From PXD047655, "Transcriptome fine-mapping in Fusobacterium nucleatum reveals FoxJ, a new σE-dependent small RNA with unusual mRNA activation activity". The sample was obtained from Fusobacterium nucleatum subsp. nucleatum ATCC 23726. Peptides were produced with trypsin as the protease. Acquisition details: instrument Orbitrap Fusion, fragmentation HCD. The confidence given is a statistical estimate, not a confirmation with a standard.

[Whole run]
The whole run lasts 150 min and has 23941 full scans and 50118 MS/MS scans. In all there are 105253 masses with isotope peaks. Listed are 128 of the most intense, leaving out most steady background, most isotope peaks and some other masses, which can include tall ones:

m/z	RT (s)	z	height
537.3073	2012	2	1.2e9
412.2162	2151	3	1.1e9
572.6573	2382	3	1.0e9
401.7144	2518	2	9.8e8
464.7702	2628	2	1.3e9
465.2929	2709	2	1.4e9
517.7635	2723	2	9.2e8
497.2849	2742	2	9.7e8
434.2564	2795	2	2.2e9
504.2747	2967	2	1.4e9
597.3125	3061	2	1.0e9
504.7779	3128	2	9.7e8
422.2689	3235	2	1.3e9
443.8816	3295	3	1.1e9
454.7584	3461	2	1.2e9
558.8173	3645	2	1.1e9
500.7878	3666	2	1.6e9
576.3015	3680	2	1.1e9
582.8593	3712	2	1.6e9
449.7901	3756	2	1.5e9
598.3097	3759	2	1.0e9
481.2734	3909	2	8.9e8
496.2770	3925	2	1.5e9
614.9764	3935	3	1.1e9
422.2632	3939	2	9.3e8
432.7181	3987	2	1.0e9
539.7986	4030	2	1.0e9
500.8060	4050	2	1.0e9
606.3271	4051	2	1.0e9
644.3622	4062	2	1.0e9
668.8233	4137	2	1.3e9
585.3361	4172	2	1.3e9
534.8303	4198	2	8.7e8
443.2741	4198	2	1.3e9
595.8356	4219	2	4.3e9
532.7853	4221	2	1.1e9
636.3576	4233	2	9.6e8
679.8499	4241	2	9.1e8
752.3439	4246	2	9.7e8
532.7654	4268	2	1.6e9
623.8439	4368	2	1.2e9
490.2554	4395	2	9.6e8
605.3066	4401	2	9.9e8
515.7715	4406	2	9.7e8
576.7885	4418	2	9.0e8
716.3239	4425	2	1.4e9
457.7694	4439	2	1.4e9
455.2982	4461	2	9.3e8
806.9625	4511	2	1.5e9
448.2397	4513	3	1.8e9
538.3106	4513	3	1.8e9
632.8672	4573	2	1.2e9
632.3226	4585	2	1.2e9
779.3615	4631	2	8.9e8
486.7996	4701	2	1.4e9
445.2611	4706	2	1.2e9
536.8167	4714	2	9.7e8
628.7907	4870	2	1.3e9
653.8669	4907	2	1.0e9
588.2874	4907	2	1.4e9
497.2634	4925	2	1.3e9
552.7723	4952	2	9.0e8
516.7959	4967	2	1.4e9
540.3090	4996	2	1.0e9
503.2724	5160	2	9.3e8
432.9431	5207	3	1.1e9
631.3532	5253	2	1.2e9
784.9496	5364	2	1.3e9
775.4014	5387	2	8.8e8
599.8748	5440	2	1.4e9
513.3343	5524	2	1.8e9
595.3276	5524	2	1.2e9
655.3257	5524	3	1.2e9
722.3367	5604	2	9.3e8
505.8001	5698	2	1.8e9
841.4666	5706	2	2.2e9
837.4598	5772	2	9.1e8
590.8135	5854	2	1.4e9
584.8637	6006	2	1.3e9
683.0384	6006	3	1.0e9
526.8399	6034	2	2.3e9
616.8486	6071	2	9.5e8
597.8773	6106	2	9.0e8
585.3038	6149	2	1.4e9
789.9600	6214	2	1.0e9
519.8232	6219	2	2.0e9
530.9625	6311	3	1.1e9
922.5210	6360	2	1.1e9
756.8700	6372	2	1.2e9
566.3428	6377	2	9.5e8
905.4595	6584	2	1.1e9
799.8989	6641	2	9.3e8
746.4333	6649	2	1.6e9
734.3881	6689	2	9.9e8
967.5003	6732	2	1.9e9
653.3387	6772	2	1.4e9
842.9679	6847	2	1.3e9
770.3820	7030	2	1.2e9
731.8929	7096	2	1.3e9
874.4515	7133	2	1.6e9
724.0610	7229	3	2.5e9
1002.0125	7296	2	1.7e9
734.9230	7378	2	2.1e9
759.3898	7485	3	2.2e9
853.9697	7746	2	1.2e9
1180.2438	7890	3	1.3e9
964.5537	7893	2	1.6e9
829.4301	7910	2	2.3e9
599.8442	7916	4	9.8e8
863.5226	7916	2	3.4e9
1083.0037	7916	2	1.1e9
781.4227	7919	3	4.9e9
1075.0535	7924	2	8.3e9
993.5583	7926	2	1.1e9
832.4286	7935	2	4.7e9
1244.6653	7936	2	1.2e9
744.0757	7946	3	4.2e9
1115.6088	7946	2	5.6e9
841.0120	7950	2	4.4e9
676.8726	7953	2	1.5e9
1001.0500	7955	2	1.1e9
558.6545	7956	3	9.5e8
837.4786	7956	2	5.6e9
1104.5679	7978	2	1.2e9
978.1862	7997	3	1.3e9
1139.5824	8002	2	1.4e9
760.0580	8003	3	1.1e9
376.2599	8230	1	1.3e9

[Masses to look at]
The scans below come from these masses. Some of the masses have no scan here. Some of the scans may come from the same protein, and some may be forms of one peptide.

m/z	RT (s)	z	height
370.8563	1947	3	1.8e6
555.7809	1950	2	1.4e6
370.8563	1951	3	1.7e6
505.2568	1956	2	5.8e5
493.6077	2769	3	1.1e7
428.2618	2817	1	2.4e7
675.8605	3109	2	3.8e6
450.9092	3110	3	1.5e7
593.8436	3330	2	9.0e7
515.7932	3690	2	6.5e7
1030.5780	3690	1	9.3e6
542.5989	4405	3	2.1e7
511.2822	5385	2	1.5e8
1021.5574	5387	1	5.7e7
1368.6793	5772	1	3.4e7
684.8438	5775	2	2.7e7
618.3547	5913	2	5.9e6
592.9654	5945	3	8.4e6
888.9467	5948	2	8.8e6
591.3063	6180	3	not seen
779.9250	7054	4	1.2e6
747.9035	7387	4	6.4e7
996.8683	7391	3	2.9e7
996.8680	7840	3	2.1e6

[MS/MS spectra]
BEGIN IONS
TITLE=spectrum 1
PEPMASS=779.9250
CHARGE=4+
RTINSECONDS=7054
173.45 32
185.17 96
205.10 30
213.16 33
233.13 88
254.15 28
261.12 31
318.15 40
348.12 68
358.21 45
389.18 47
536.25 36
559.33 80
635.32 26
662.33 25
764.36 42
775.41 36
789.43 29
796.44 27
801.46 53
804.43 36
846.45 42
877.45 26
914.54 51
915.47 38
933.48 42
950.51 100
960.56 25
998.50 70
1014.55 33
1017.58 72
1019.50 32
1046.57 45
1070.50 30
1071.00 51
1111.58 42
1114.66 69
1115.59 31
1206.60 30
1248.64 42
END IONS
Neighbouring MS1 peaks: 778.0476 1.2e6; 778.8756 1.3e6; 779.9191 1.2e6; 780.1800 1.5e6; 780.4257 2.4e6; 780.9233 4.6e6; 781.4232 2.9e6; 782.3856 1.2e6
Best match: VLPYGAFVEIKPGVEGLVHISDFSWTKK
Estimated confidence: good
Fragment annotation:
796.44 → y6
998.50 → y8
1111.58 → y9
1248.64 → y10
950.51 → y17++
1014.55 → y18++
213.16 → b2
185.17 → a2
254.15 → PGV internal
318.15 → PYG internal
389.18 → PYGA internal
536.25 → PYGAF internal
635.32 → PYGAFV internal

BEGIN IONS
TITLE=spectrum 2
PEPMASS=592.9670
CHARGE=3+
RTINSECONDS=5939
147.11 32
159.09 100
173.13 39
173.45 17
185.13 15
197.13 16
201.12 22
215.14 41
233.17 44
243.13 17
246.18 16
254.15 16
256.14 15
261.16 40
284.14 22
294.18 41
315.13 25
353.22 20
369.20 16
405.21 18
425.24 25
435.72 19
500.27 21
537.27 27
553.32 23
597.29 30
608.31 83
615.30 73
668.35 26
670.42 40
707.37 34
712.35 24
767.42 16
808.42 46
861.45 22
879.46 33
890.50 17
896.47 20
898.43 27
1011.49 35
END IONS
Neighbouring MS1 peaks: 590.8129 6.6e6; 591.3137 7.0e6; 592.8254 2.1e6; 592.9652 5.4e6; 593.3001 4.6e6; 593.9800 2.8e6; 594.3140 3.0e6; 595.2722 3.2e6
Best match: KLEEDPWATVANEFK
Estimated confidence: firm
Fragment annotation:
147.11 → y1
294.18 → y2
537.27 → y4
608.31 → y5
707.37 → y6
808.42 → y7
879.46 → y8
500.27 → b4
615.30 → b5
712.35 → b6
898.43 → b7
405.21 → y3-H2O
861.45 → y8-H2O
353.22 → b3-H2O
597.29 → b5-H2O
173.13 → TV-CO internal
201.12 → TV internal
215.14 → LE-CO internal
243.13 → LE internal
256.14 → PW-CO internal
284.14 → PW internal
315.13 → ANE internal
159.09 → W immonium

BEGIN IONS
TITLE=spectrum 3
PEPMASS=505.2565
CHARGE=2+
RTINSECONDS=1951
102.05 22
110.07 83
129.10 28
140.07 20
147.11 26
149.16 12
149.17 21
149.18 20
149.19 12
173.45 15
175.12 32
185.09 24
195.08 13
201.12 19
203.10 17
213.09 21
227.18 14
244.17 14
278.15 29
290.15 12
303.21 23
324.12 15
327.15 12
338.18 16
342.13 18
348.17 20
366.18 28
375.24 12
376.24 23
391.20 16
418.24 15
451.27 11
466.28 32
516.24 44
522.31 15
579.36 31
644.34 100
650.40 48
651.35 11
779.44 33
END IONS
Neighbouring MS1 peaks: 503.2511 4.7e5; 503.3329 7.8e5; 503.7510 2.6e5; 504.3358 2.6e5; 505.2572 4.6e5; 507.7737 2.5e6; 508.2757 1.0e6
Best match: DLHPEDRK
Estimated confidence: firm
Fragment annotation:
147.11 → y1
303.21 → y2
418.24 → y3
644.34 → y5
391.20 → y6++
366.18 → b3
129.10 → y1-H2O
348.17 → b3-H2O
201.12 → a2
338.18 → a3
324.12 → PED-H2O internal
342.13 → PED internal
102.05 → E immonium
110.07 → H immonium

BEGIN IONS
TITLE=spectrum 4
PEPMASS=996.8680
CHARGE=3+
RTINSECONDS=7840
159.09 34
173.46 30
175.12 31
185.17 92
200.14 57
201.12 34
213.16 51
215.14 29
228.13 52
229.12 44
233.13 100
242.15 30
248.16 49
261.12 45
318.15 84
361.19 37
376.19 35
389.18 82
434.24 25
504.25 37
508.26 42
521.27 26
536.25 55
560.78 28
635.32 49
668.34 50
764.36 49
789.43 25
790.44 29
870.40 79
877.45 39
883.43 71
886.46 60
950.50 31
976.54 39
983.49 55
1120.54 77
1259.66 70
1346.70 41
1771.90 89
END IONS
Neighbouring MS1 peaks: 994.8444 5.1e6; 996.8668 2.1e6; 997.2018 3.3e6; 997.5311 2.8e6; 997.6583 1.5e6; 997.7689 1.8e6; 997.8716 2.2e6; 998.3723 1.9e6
Relative to scan 1, this peptide measures about 128.09 Da lighter. The peaks in common include scan 1's b2. Moved by the same mass, divided by the ion's charge: that scan's y6 to 668.34 (y5 here), y8 to 870.40 (y7 here), y9 to 983.49 (y8 here), y10 to 1120.54 (y9 here), y17++ to 886.46 (y16++ here).
Best match: VLPYGAFVEIKPGVEGLVHISDFSWTK
Estimated confidence: good
Fragment annotation:
248.16 → y2
434.24 → y3
521.27 → y4
668.34 → y5
870.40 → y7
983.49 → y8
1120.54 → y9
560.78 → y9++
1771.90 → y16
886.46 → y16++
950.50 → y17++
213.16 → b2
504.25 → y4-NH3
877.45 → y16-H2O++
185.17 → a2
201.12 → IS internal
229.12 → VE internal
233.13 → PY-CO internal
261.12 → PY internal
318.15 → PYG internal
376.19 → FVE internal
389.18 → PYGA internal
536.25 → PYGAF internal
635.32 → PYGAFV internal
159.09 → W immonium
Probably mixed in: IGHFVEAEILQAIGIDFIDESEVLSPADSVHHVNKR, charge 4, m/z 997.01; its peaks: y1 175.12, y6 790.44, b8 883.43, y8 976.54, y11 1259.66, y12 1346.70

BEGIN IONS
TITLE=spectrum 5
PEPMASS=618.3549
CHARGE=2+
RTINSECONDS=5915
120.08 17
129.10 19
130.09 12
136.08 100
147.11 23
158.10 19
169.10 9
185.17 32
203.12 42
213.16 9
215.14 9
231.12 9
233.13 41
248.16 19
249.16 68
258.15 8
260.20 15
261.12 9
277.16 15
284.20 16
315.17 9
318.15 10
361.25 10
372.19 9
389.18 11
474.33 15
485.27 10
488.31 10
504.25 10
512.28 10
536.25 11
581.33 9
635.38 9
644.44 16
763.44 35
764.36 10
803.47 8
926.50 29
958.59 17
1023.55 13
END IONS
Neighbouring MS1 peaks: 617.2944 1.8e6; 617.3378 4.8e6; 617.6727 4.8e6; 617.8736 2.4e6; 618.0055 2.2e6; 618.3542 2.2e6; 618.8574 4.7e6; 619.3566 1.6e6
Best match: VLPYGAFVEIK
Estimated confidence: firm
Fragment annotation:
147.11 → y1
260.20 → y2
488.31 → y4
635.38 → y5
763.44 → y7
926.50 → y8
1023.55 → y9
512.28 → y9++
213.16 → b2
129.10 → y1-H2O
130.09 → y1-NH3
185.17 → a2
233.13 → PY-CO internal
261.12 → PY internal
318.15 → PYG internal
389.18 → PYGA internal
536.25 → PYGAF internal
120.08 → F immonium
136.08 → Y immonium

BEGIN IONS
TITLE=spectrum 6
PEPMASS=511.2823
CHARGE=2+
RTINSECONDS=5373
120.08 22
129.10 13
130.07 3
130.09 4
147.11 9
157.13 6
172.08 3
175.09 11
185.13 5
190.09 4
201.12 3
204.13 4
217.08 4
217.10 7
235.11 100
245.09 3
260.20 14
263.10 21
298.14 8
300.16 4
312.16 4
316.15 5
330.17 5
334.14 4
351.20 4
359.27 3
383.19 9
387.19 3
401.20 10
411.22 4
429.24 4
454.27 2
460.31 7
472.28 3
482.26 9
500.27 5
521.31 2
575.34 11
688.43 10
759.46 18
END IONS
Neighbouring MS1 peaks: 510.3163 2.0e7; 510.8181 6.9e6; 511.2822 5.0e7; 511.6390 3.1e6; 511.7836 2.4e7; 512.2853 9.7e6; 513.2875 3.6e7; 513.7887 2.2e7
Best match: DFAIDTVIK
Estimated confidence: firm
Fragment annotation:
147.11 → y1
260.20 → y2
359.27 → y3
460.31 → y4
575.34 → y5
688.43 → y6
759.46 → y7
263.10 → b2
334.14 → b3
129.10 → y1-H2O
130.09 → y1-NH3
245.09 → b2-H2O
235.11 → a2
157.13 → AI-CO internal
185.13 → AI internal
201.12 → TV internal
217.08 → DT internal
298.14 → DTV-H2O internal
300.16 → AID internal
312.16 → IDT-H2O internal
316.15 → DTV internal
330.17 → IDT internal
401.20 → AIDT internal
429.24 → IDTV internal
120.08 → F immonium

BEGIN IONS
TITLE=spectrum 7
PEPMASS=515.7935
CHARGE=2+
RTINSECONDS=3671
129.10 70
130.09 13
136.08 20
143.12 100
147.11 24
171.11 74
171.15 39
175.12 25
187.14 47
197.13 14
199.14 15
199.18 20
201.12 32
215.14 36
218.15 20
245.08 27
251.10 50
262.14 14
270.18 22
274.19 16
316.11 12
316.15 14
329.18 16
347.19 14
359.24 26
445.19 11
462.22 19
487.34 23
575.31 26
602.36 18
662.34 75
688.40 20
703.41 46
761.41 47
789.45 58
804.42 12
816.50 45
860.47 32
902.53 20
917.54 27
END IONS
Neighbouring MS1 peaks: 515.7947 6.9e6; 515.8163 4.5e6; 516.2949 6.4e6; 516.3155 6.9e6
Best match: AVVVSLDEAK
Estimated confidence: firm
Fragment annotation:
147.11 → y1
218.15 → y2
347.19 → y3
462.22 → y4
575.31 → y5
662.34 → y6
761.41 → y7
860.47 → y8
171.11 → b2
270.18 → b3
129.10 → y1-H2O
130.09 → y1-NH3
201.12 → y2-NH3
329.18 → y3-H2O
445.19 → y4-NH3
143.12 → a2
171.15 → VV-CO internal
199.14 → VV internal
245.08 → DE internal
316.11 → DEA internal
316.15 → SLD internal

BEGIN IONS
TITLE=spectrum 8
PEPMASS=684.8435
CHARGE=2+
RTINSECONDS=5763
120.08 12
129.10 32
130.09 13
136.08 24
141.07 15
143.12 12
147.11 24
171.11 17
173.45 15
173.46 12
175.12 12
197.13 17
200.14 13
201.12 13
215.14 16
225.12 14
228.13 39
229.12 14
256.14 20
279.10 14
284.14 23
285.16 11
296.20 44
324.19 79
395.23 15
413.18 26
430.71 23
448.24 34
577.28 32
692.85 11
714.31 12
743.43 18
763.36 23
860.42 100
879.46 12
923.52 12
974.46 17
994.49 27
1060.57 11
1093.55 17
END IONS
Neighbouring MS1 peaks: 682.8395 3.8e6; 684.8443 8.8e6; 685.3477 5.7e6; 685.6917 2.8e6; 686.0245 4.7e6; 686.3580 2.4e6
Best match: (pyro)-QLVANPWETAEK
Estimated confidence: firm
Fragment annotation:
147.11 → y1
448.24 → y4
577.28 → y5
763.36 → y6
860.42 → y7
430.71 → y7++
974.46 → y8
225.12 → b2
324.19 → b3
395.23 → b4
129.10 → y1-H2O
130.09 → y1-NH3
197.13 → a2
296.20 → a3
143.12 → VA-CO internal
171.11 → VA internal
256.14 → PW-CO internal
284.14 → PW internal
285.16 → VAN internal
413.18 → PWE internal
714.31 → PWETAE internal
Probably mixed in: INIIDTPGHVDFTVEVER, charge 3, m/z 685.35; its peaks: y1 175.12, b2 228.13, y7 879.46, y8 994.49, b10 1060.57, y9 1093.55

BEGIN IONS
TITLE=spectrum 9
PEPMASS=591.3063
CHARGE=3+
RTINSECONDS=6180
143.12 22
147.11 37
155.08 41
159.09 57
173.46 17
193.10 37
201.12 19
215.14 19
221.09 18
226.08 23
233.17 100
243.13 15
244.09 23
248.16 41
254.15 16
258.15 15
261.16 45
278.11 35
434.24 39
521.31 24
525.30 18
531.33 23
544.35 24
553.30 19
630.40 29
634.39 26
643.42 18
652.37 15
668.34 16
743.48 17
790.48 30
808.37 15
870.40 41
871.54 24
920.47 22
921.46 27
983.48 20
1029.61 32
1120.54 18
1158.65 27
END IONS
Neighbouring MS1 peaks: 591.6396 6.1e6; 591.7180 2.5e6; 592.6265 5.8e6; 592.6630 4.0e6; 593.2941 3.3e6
Against scan 4, the neutral mass is about 1216.69 Da lighter. Shared peaks include that scan's y2, y3, y5, y7, y8 and y9.
Best match: PGVEGLVHISDFSWTK
Estimated confidence: firm
Fragment annotation:
147.11 → y1
248.16 → y2
434.24 → y3
668.34 → y5
870.40 → y7
983.48 → y8
1120.54 → y9
155.08 → b2
254.15 → b3
553.30 → b6
652.37 → b7
525.30 → a6
159.09 → W immonium

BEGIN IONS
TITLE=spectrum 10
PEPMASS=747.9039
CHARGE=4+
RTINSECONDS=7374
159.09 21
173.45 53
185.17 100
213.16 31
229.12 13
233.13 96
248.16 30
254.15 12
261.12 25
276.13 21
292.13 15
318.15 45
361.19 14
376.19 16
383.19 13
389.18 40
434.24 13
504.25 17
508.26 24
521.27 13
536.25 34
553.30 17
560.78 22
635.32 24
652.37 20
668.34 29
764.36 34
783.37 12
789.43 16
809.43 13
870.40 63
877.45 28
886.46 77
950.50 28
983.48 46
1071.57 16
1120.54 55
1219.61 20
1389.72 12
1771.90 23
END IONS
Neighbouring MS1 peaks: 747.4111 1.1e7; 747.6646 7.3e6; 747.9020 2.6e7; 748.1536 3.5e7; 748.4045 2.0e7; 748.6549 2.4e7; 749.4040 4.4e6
The same neutral mass as scan 4, in a different charge state, but 8 min earlier. The peaks in common include that scan's y5, y7, y8, y9, y9++, y16, y16++ and y17++.
Best match: VLPYGAFVEIKPGVEGLVHISDFSWTK
Estimated confidence: firm
Fragment annotation:
248.16 → y2
434.24 → y3
521.27 → y4
668.34 → y5
783.37 → y6
870.40 → y7
983.48 → y8
1120.54 → y9
560.78 → y9++
1219.61 → y10
1389.72 → y12
1771.90 → y16
886.46 → y16++
950.50 → y17++
1071.57 → y19++
213.16 → b2
504.25 → y4-NH3
877.45 → y16-H2O++
185.17 → a2
229.12 → VE internal
233.13 → PY-CO internal
254.15 → PGV internal
261.12 → PY internal
276.13 → GAF internal
292.13 → YGA internal
318.15 → PYG internal
376.19 → FVE internal
383.19 → PGVE internal
389.18 → PYGA internal
536.25 → PYGAF internal
553.30 → PGVEGL internal
635.32 → PYGAFV internal
159.09 → W immonium

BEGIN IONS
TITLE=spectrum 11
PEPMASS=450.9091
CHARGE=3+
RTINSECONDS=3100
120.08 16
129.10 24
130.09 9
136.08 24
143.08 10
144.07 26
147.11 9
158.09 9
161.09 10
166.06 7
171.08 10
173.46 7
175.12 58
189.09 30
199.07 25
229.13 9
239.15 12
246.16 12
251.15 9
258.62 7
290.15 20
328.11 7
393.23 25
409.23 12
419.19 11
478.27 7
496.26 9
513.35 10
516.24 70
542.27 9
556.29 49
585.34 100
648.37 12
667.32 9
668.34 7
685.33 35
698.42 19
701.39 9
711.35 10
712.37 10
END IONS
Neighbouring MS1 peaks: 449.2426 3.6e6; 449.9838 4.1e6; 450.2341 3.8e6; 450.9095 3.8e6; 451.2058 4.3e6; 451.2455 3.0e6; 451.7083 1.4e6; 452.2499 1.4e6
Best match: VRITDLHPEDR
Estimated confidence: firm
Fragment annotation:
175.12 → y1
290.15 → y2
419.19 → y3
516.24 → y4
258.62 → y4++
585.34 → b5
698.42 → b6
158.09 → y1-NH3
239.15 → b2-NH3
120.08 → b2-NH3++
251.15 → LH internal

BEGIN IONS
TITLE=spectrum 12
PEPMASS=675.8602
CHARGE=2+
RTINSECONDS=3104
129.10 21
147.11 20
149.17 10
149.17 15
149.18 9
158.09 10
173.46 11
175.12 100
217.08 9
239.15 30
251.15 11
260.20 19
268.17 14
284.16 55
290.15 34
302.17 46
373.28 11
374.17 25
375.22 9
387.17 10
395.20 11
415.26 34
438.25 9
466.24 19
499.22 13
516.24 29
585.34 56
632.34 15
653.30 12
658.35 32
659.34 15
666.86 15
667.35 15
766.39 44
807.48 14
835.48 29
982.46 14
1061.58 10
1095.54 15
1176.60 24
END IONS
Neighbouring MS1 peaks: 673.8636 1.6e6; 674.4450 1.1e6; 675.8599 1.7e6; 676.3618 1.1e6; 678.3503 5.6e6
The same neutral mass as scan 11, at another charge and at about the same time. The peaks in common include that scan's b5, y1, y2 and y4.
Best match: VRITDLHPEDR
Estimated confidence: firm
Fragment annotation:
175.12 → y1
290.15 → y2
516.24 → y4
653.30 → y5
766.39 → y6
982.46 → y8
1095.54 → y9
585.34 → b5
835.48 → b7
1061.58 → b9
1176.60 → b10
158.09 → y1-NH3
499.22 → y4-NH3
239.15 → b2-NH3
807.48 → a7
666.86 → p-H2O++
667.35 → p-NH3++
217.08 → TD internal
251.15 → LH internal

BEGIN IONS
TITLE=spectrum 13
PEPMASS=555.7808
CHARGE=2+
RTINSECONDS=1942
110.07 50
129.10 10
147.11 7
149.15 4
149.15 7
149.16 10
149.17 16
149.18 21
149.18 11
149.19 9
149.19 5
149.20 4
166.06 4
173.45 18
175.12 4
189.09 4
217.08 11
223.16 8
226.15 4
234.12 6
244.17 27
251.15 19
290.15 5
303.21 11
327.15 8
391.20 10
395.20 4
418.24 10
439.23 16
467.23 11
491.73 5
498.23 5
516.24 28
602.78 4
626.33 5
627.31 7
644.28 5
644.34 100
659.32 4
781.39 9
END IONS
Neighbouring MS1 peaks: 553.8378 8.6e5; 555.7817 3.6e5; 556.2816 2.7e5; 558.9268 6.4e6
Against scan 3, this peptide measures about 101.05 Da heavier. Shared peaks include that scan's y1, y2, y3, y5 and y6++. Shifted by that mass: scan 3's b3 to 467.23 (b4 here).
Best match: TDLHPEDRK
Estimated confidence: firm
Fragment annotation:
147.11 → y1
303.21 → y2
418.24 → y3
644.34 → y5
781.39 → y6
391.20 → y6++
217.08 → b2
467.23 → b4
129.10 → y1-H2O
626.33 → y5-H2O
627.31 → y5-NH3
439.23 → y7-NH3++
189.09 → a2
223.16 → LH-CO internal
251.15 → LH internal
498.23 → PEDR internal
110.07 → H immonium

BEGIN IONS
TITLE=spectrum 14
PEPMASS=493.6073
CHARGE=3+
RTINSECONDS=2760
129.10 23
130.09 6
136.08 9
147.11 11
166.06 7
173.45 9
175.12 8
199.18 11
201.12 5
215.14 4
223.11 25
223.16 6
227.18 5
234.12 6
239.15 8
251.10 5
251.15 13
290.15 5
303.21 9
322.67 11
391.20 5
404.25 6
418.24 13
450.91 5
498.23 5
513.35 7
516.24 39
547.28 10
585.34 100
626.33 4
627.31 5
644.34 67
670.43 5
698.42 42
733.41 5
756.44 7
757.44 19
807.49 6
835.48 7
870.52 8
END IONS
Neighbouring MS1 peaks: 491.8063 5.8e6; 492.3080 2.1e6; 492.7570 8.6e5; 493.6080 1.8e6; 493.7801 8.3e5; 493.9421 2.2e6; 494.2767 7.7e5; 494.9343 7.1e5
Against scan 12, the neutral mass is about 128.09 Da heavier. Shared peaks include scan 12's b5 and b7. Shifted by that mass: scan 12's y1 to 303.21 (y2 here), y2 to 418.24 (y3 here), y4 to 644.34 (y5 here).
Best match: VRITDLHPEDRK
Estimated confidence: firm
Fragment annotation:
147.11 → y1
303.21 → y2
418.24 → y3
547.28 → y4
644.34 → y5
322.67 → y5++
391.20 → y6++
585.34 → b5
698.42 → b6
835.48 → b7
129.10 → y1-H2O
130.09 → y1-NH3
626.33 → y5-H2O
627.31 → y5-NH3
239.15 → b2-NH3
670.43 → a6
807.49 → a7
215.14 → IT internal
223.16 → LH-CO internal
251.15 → LH internal
498.23 → PEDR internal

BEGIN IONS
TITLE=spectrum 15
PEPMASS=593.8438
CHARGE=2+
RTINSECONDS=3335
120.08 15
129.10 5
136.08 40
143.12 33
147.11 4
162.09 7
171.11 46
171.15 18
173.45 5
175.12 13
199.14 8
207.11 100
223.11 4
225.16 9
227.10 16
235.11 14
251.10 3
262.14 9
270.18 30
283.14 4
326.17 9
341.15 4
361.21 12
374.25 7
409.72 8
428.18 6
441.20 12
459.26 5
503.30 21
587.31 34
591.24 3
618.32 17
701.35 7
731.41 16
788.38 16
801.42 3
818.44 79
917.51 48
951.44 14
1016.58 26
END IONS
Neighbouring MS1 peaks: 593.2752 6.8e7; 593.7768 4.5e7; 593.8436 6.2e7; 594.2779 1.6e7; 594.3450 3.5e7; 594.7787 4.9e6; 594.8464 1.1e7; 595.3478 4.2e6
Compared with scan 7, the neutral mass is about 156.10 Da heavier. Shared peaks include scan 7's b2 and b3. Moved by the same mass: that scan's y2 to 374.25 (y3 here), y3 to 503.30 (y4 here), y4 to 618.32 (y5 here), y5 to 731.41 (y6 here), y6 to 818.44 (y7 here).
Best match: AVVVSLDEAKR
Estimated confidence: firm
Fragment annotation:
175.12 → y1
374.25 → y3
503.30 → y4
618.32 → y5
731.41 → y6
818.44 → y7
409.72 → y7++
917.51 → y8
459.26 → y8++
1016.58 → y9
171.11 → b2
270.18 → b3
801.42 → y7-NH3
143.12 → a2
171.15 → VV-CO internal
199.14 → VV internal
Probably mixed in: SFYSNPEVDK, charge 2, m/z 593.27; its peaks: y1 147.11, b2 235.11, y2 262.14, y3 361.21, y5 587.31, y6 701.35, y7 788.38, y8 951.44

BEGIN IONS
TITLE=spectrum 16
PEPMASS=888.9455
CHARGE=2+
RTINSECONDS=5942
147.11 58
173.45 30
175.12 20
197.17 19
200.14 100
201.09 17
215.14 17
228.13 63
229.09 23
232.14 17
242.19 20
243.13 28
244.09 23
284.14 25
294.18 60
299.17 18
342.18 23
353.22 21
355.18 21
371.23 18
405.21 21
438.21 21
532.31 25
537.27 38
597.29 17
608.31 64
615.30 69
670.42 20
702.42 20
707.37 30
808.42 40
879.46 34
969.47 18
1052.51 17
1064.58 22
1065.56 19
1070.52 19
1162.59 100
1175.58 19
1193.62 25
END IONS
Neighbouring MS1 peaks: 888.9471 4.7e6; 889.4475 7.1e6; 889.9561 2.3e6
The same neutral mass as scan 2, at another charge and at about the same time. Recurring here: scan 2's b5, y1, y2, y4, y5, y6, y7 and y8.
Best match: KLEEDPWATVANEFK
Estimated confidence: firm
Fragment annotation:
147.11 → y1
294.18 → y2
537.27 → y4
608.31 → y5
707.37 → y6
808.42 → y7
879.46 → y8
1162.59 → y10
242.19 → b2
371.23 → b3
615.30 → b5
969.47 → b8
1070.52 → b9
405.21 → y3-H2O
353.22 → b3-H2O
597.29 → b5-H2O
1052.51 → b9-H2O
215.14 → LE-CO internal
243.13 → LE internal
244.09 → NE internal
284.14 → PW internal
355.18 → PWA internal

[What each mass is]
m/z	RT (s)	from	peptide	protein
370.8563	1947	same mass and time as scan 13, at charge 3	TDLHPEDRK	ispH
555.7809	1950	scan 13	TDLHPEDRK	ispH
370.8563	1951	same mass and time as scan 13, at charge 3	TDLHPEDRK	ispH
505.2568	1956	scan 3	DLHPEDRK	ispH
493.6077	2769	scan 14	VRITDLHPEDRK	ispH
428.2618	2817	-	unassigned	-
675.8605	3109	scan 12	VRITDLHPEDR	ispH
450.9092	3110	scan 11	VRITDLHPEDR	ispH
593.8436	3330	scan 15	AVVVSLDEAKR	ispH
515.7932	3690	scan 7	AVVVSLDEAK	ispH
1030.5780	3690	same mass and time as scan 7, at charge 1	AVVVSLDEAK	ispH
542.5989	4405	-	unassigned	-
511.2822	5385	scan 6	DFAIDTVIK	ispH
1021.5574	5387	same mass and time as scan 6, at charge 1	DFAIDTVIK	ispH
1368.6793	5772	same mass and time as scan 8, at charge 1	(pyro)-QLVANPWETAEK	ispH
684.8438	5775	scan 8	(pyro)-QLVANPWETAEK	ispH
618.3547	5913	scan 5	VLPYGAFVEIK	ispH
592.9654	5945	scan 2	KLEEDPWATVANEFK	ispH
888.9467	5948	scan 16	KLEEDPWATVANEFK	ispH
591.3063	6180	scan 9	PGVEGLVHISDFSWTK	ispH
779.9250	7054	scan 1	VLPYGAFVEIKPGVEGLVHISDFSWTKK	ispH
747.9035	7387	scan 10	VLPYGAFVEIKPGVEGLVHISDFSWTK	ispH
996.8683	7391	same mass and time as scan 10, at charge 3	VLPYGAFVEIKPGVEGLVHISDFSWTK	ispH
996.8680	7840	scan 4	VLPYGAFVEIKPGVEGLVHISDFSWTK	ispH

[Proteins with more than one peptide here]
- Scans 1, 2, 3, 4, 5, 6, 7, 8, 9, 10, 11, 12, 13, 14, 15 and 16: 13 peptides of 4-hydroxy-3-methylbut-2-enyl diphosphate reductase (ispH, Q8RI52). These scans cover residues 528-538, 546-560, 572-599, 615-626 and 633-653 of its 827 residues.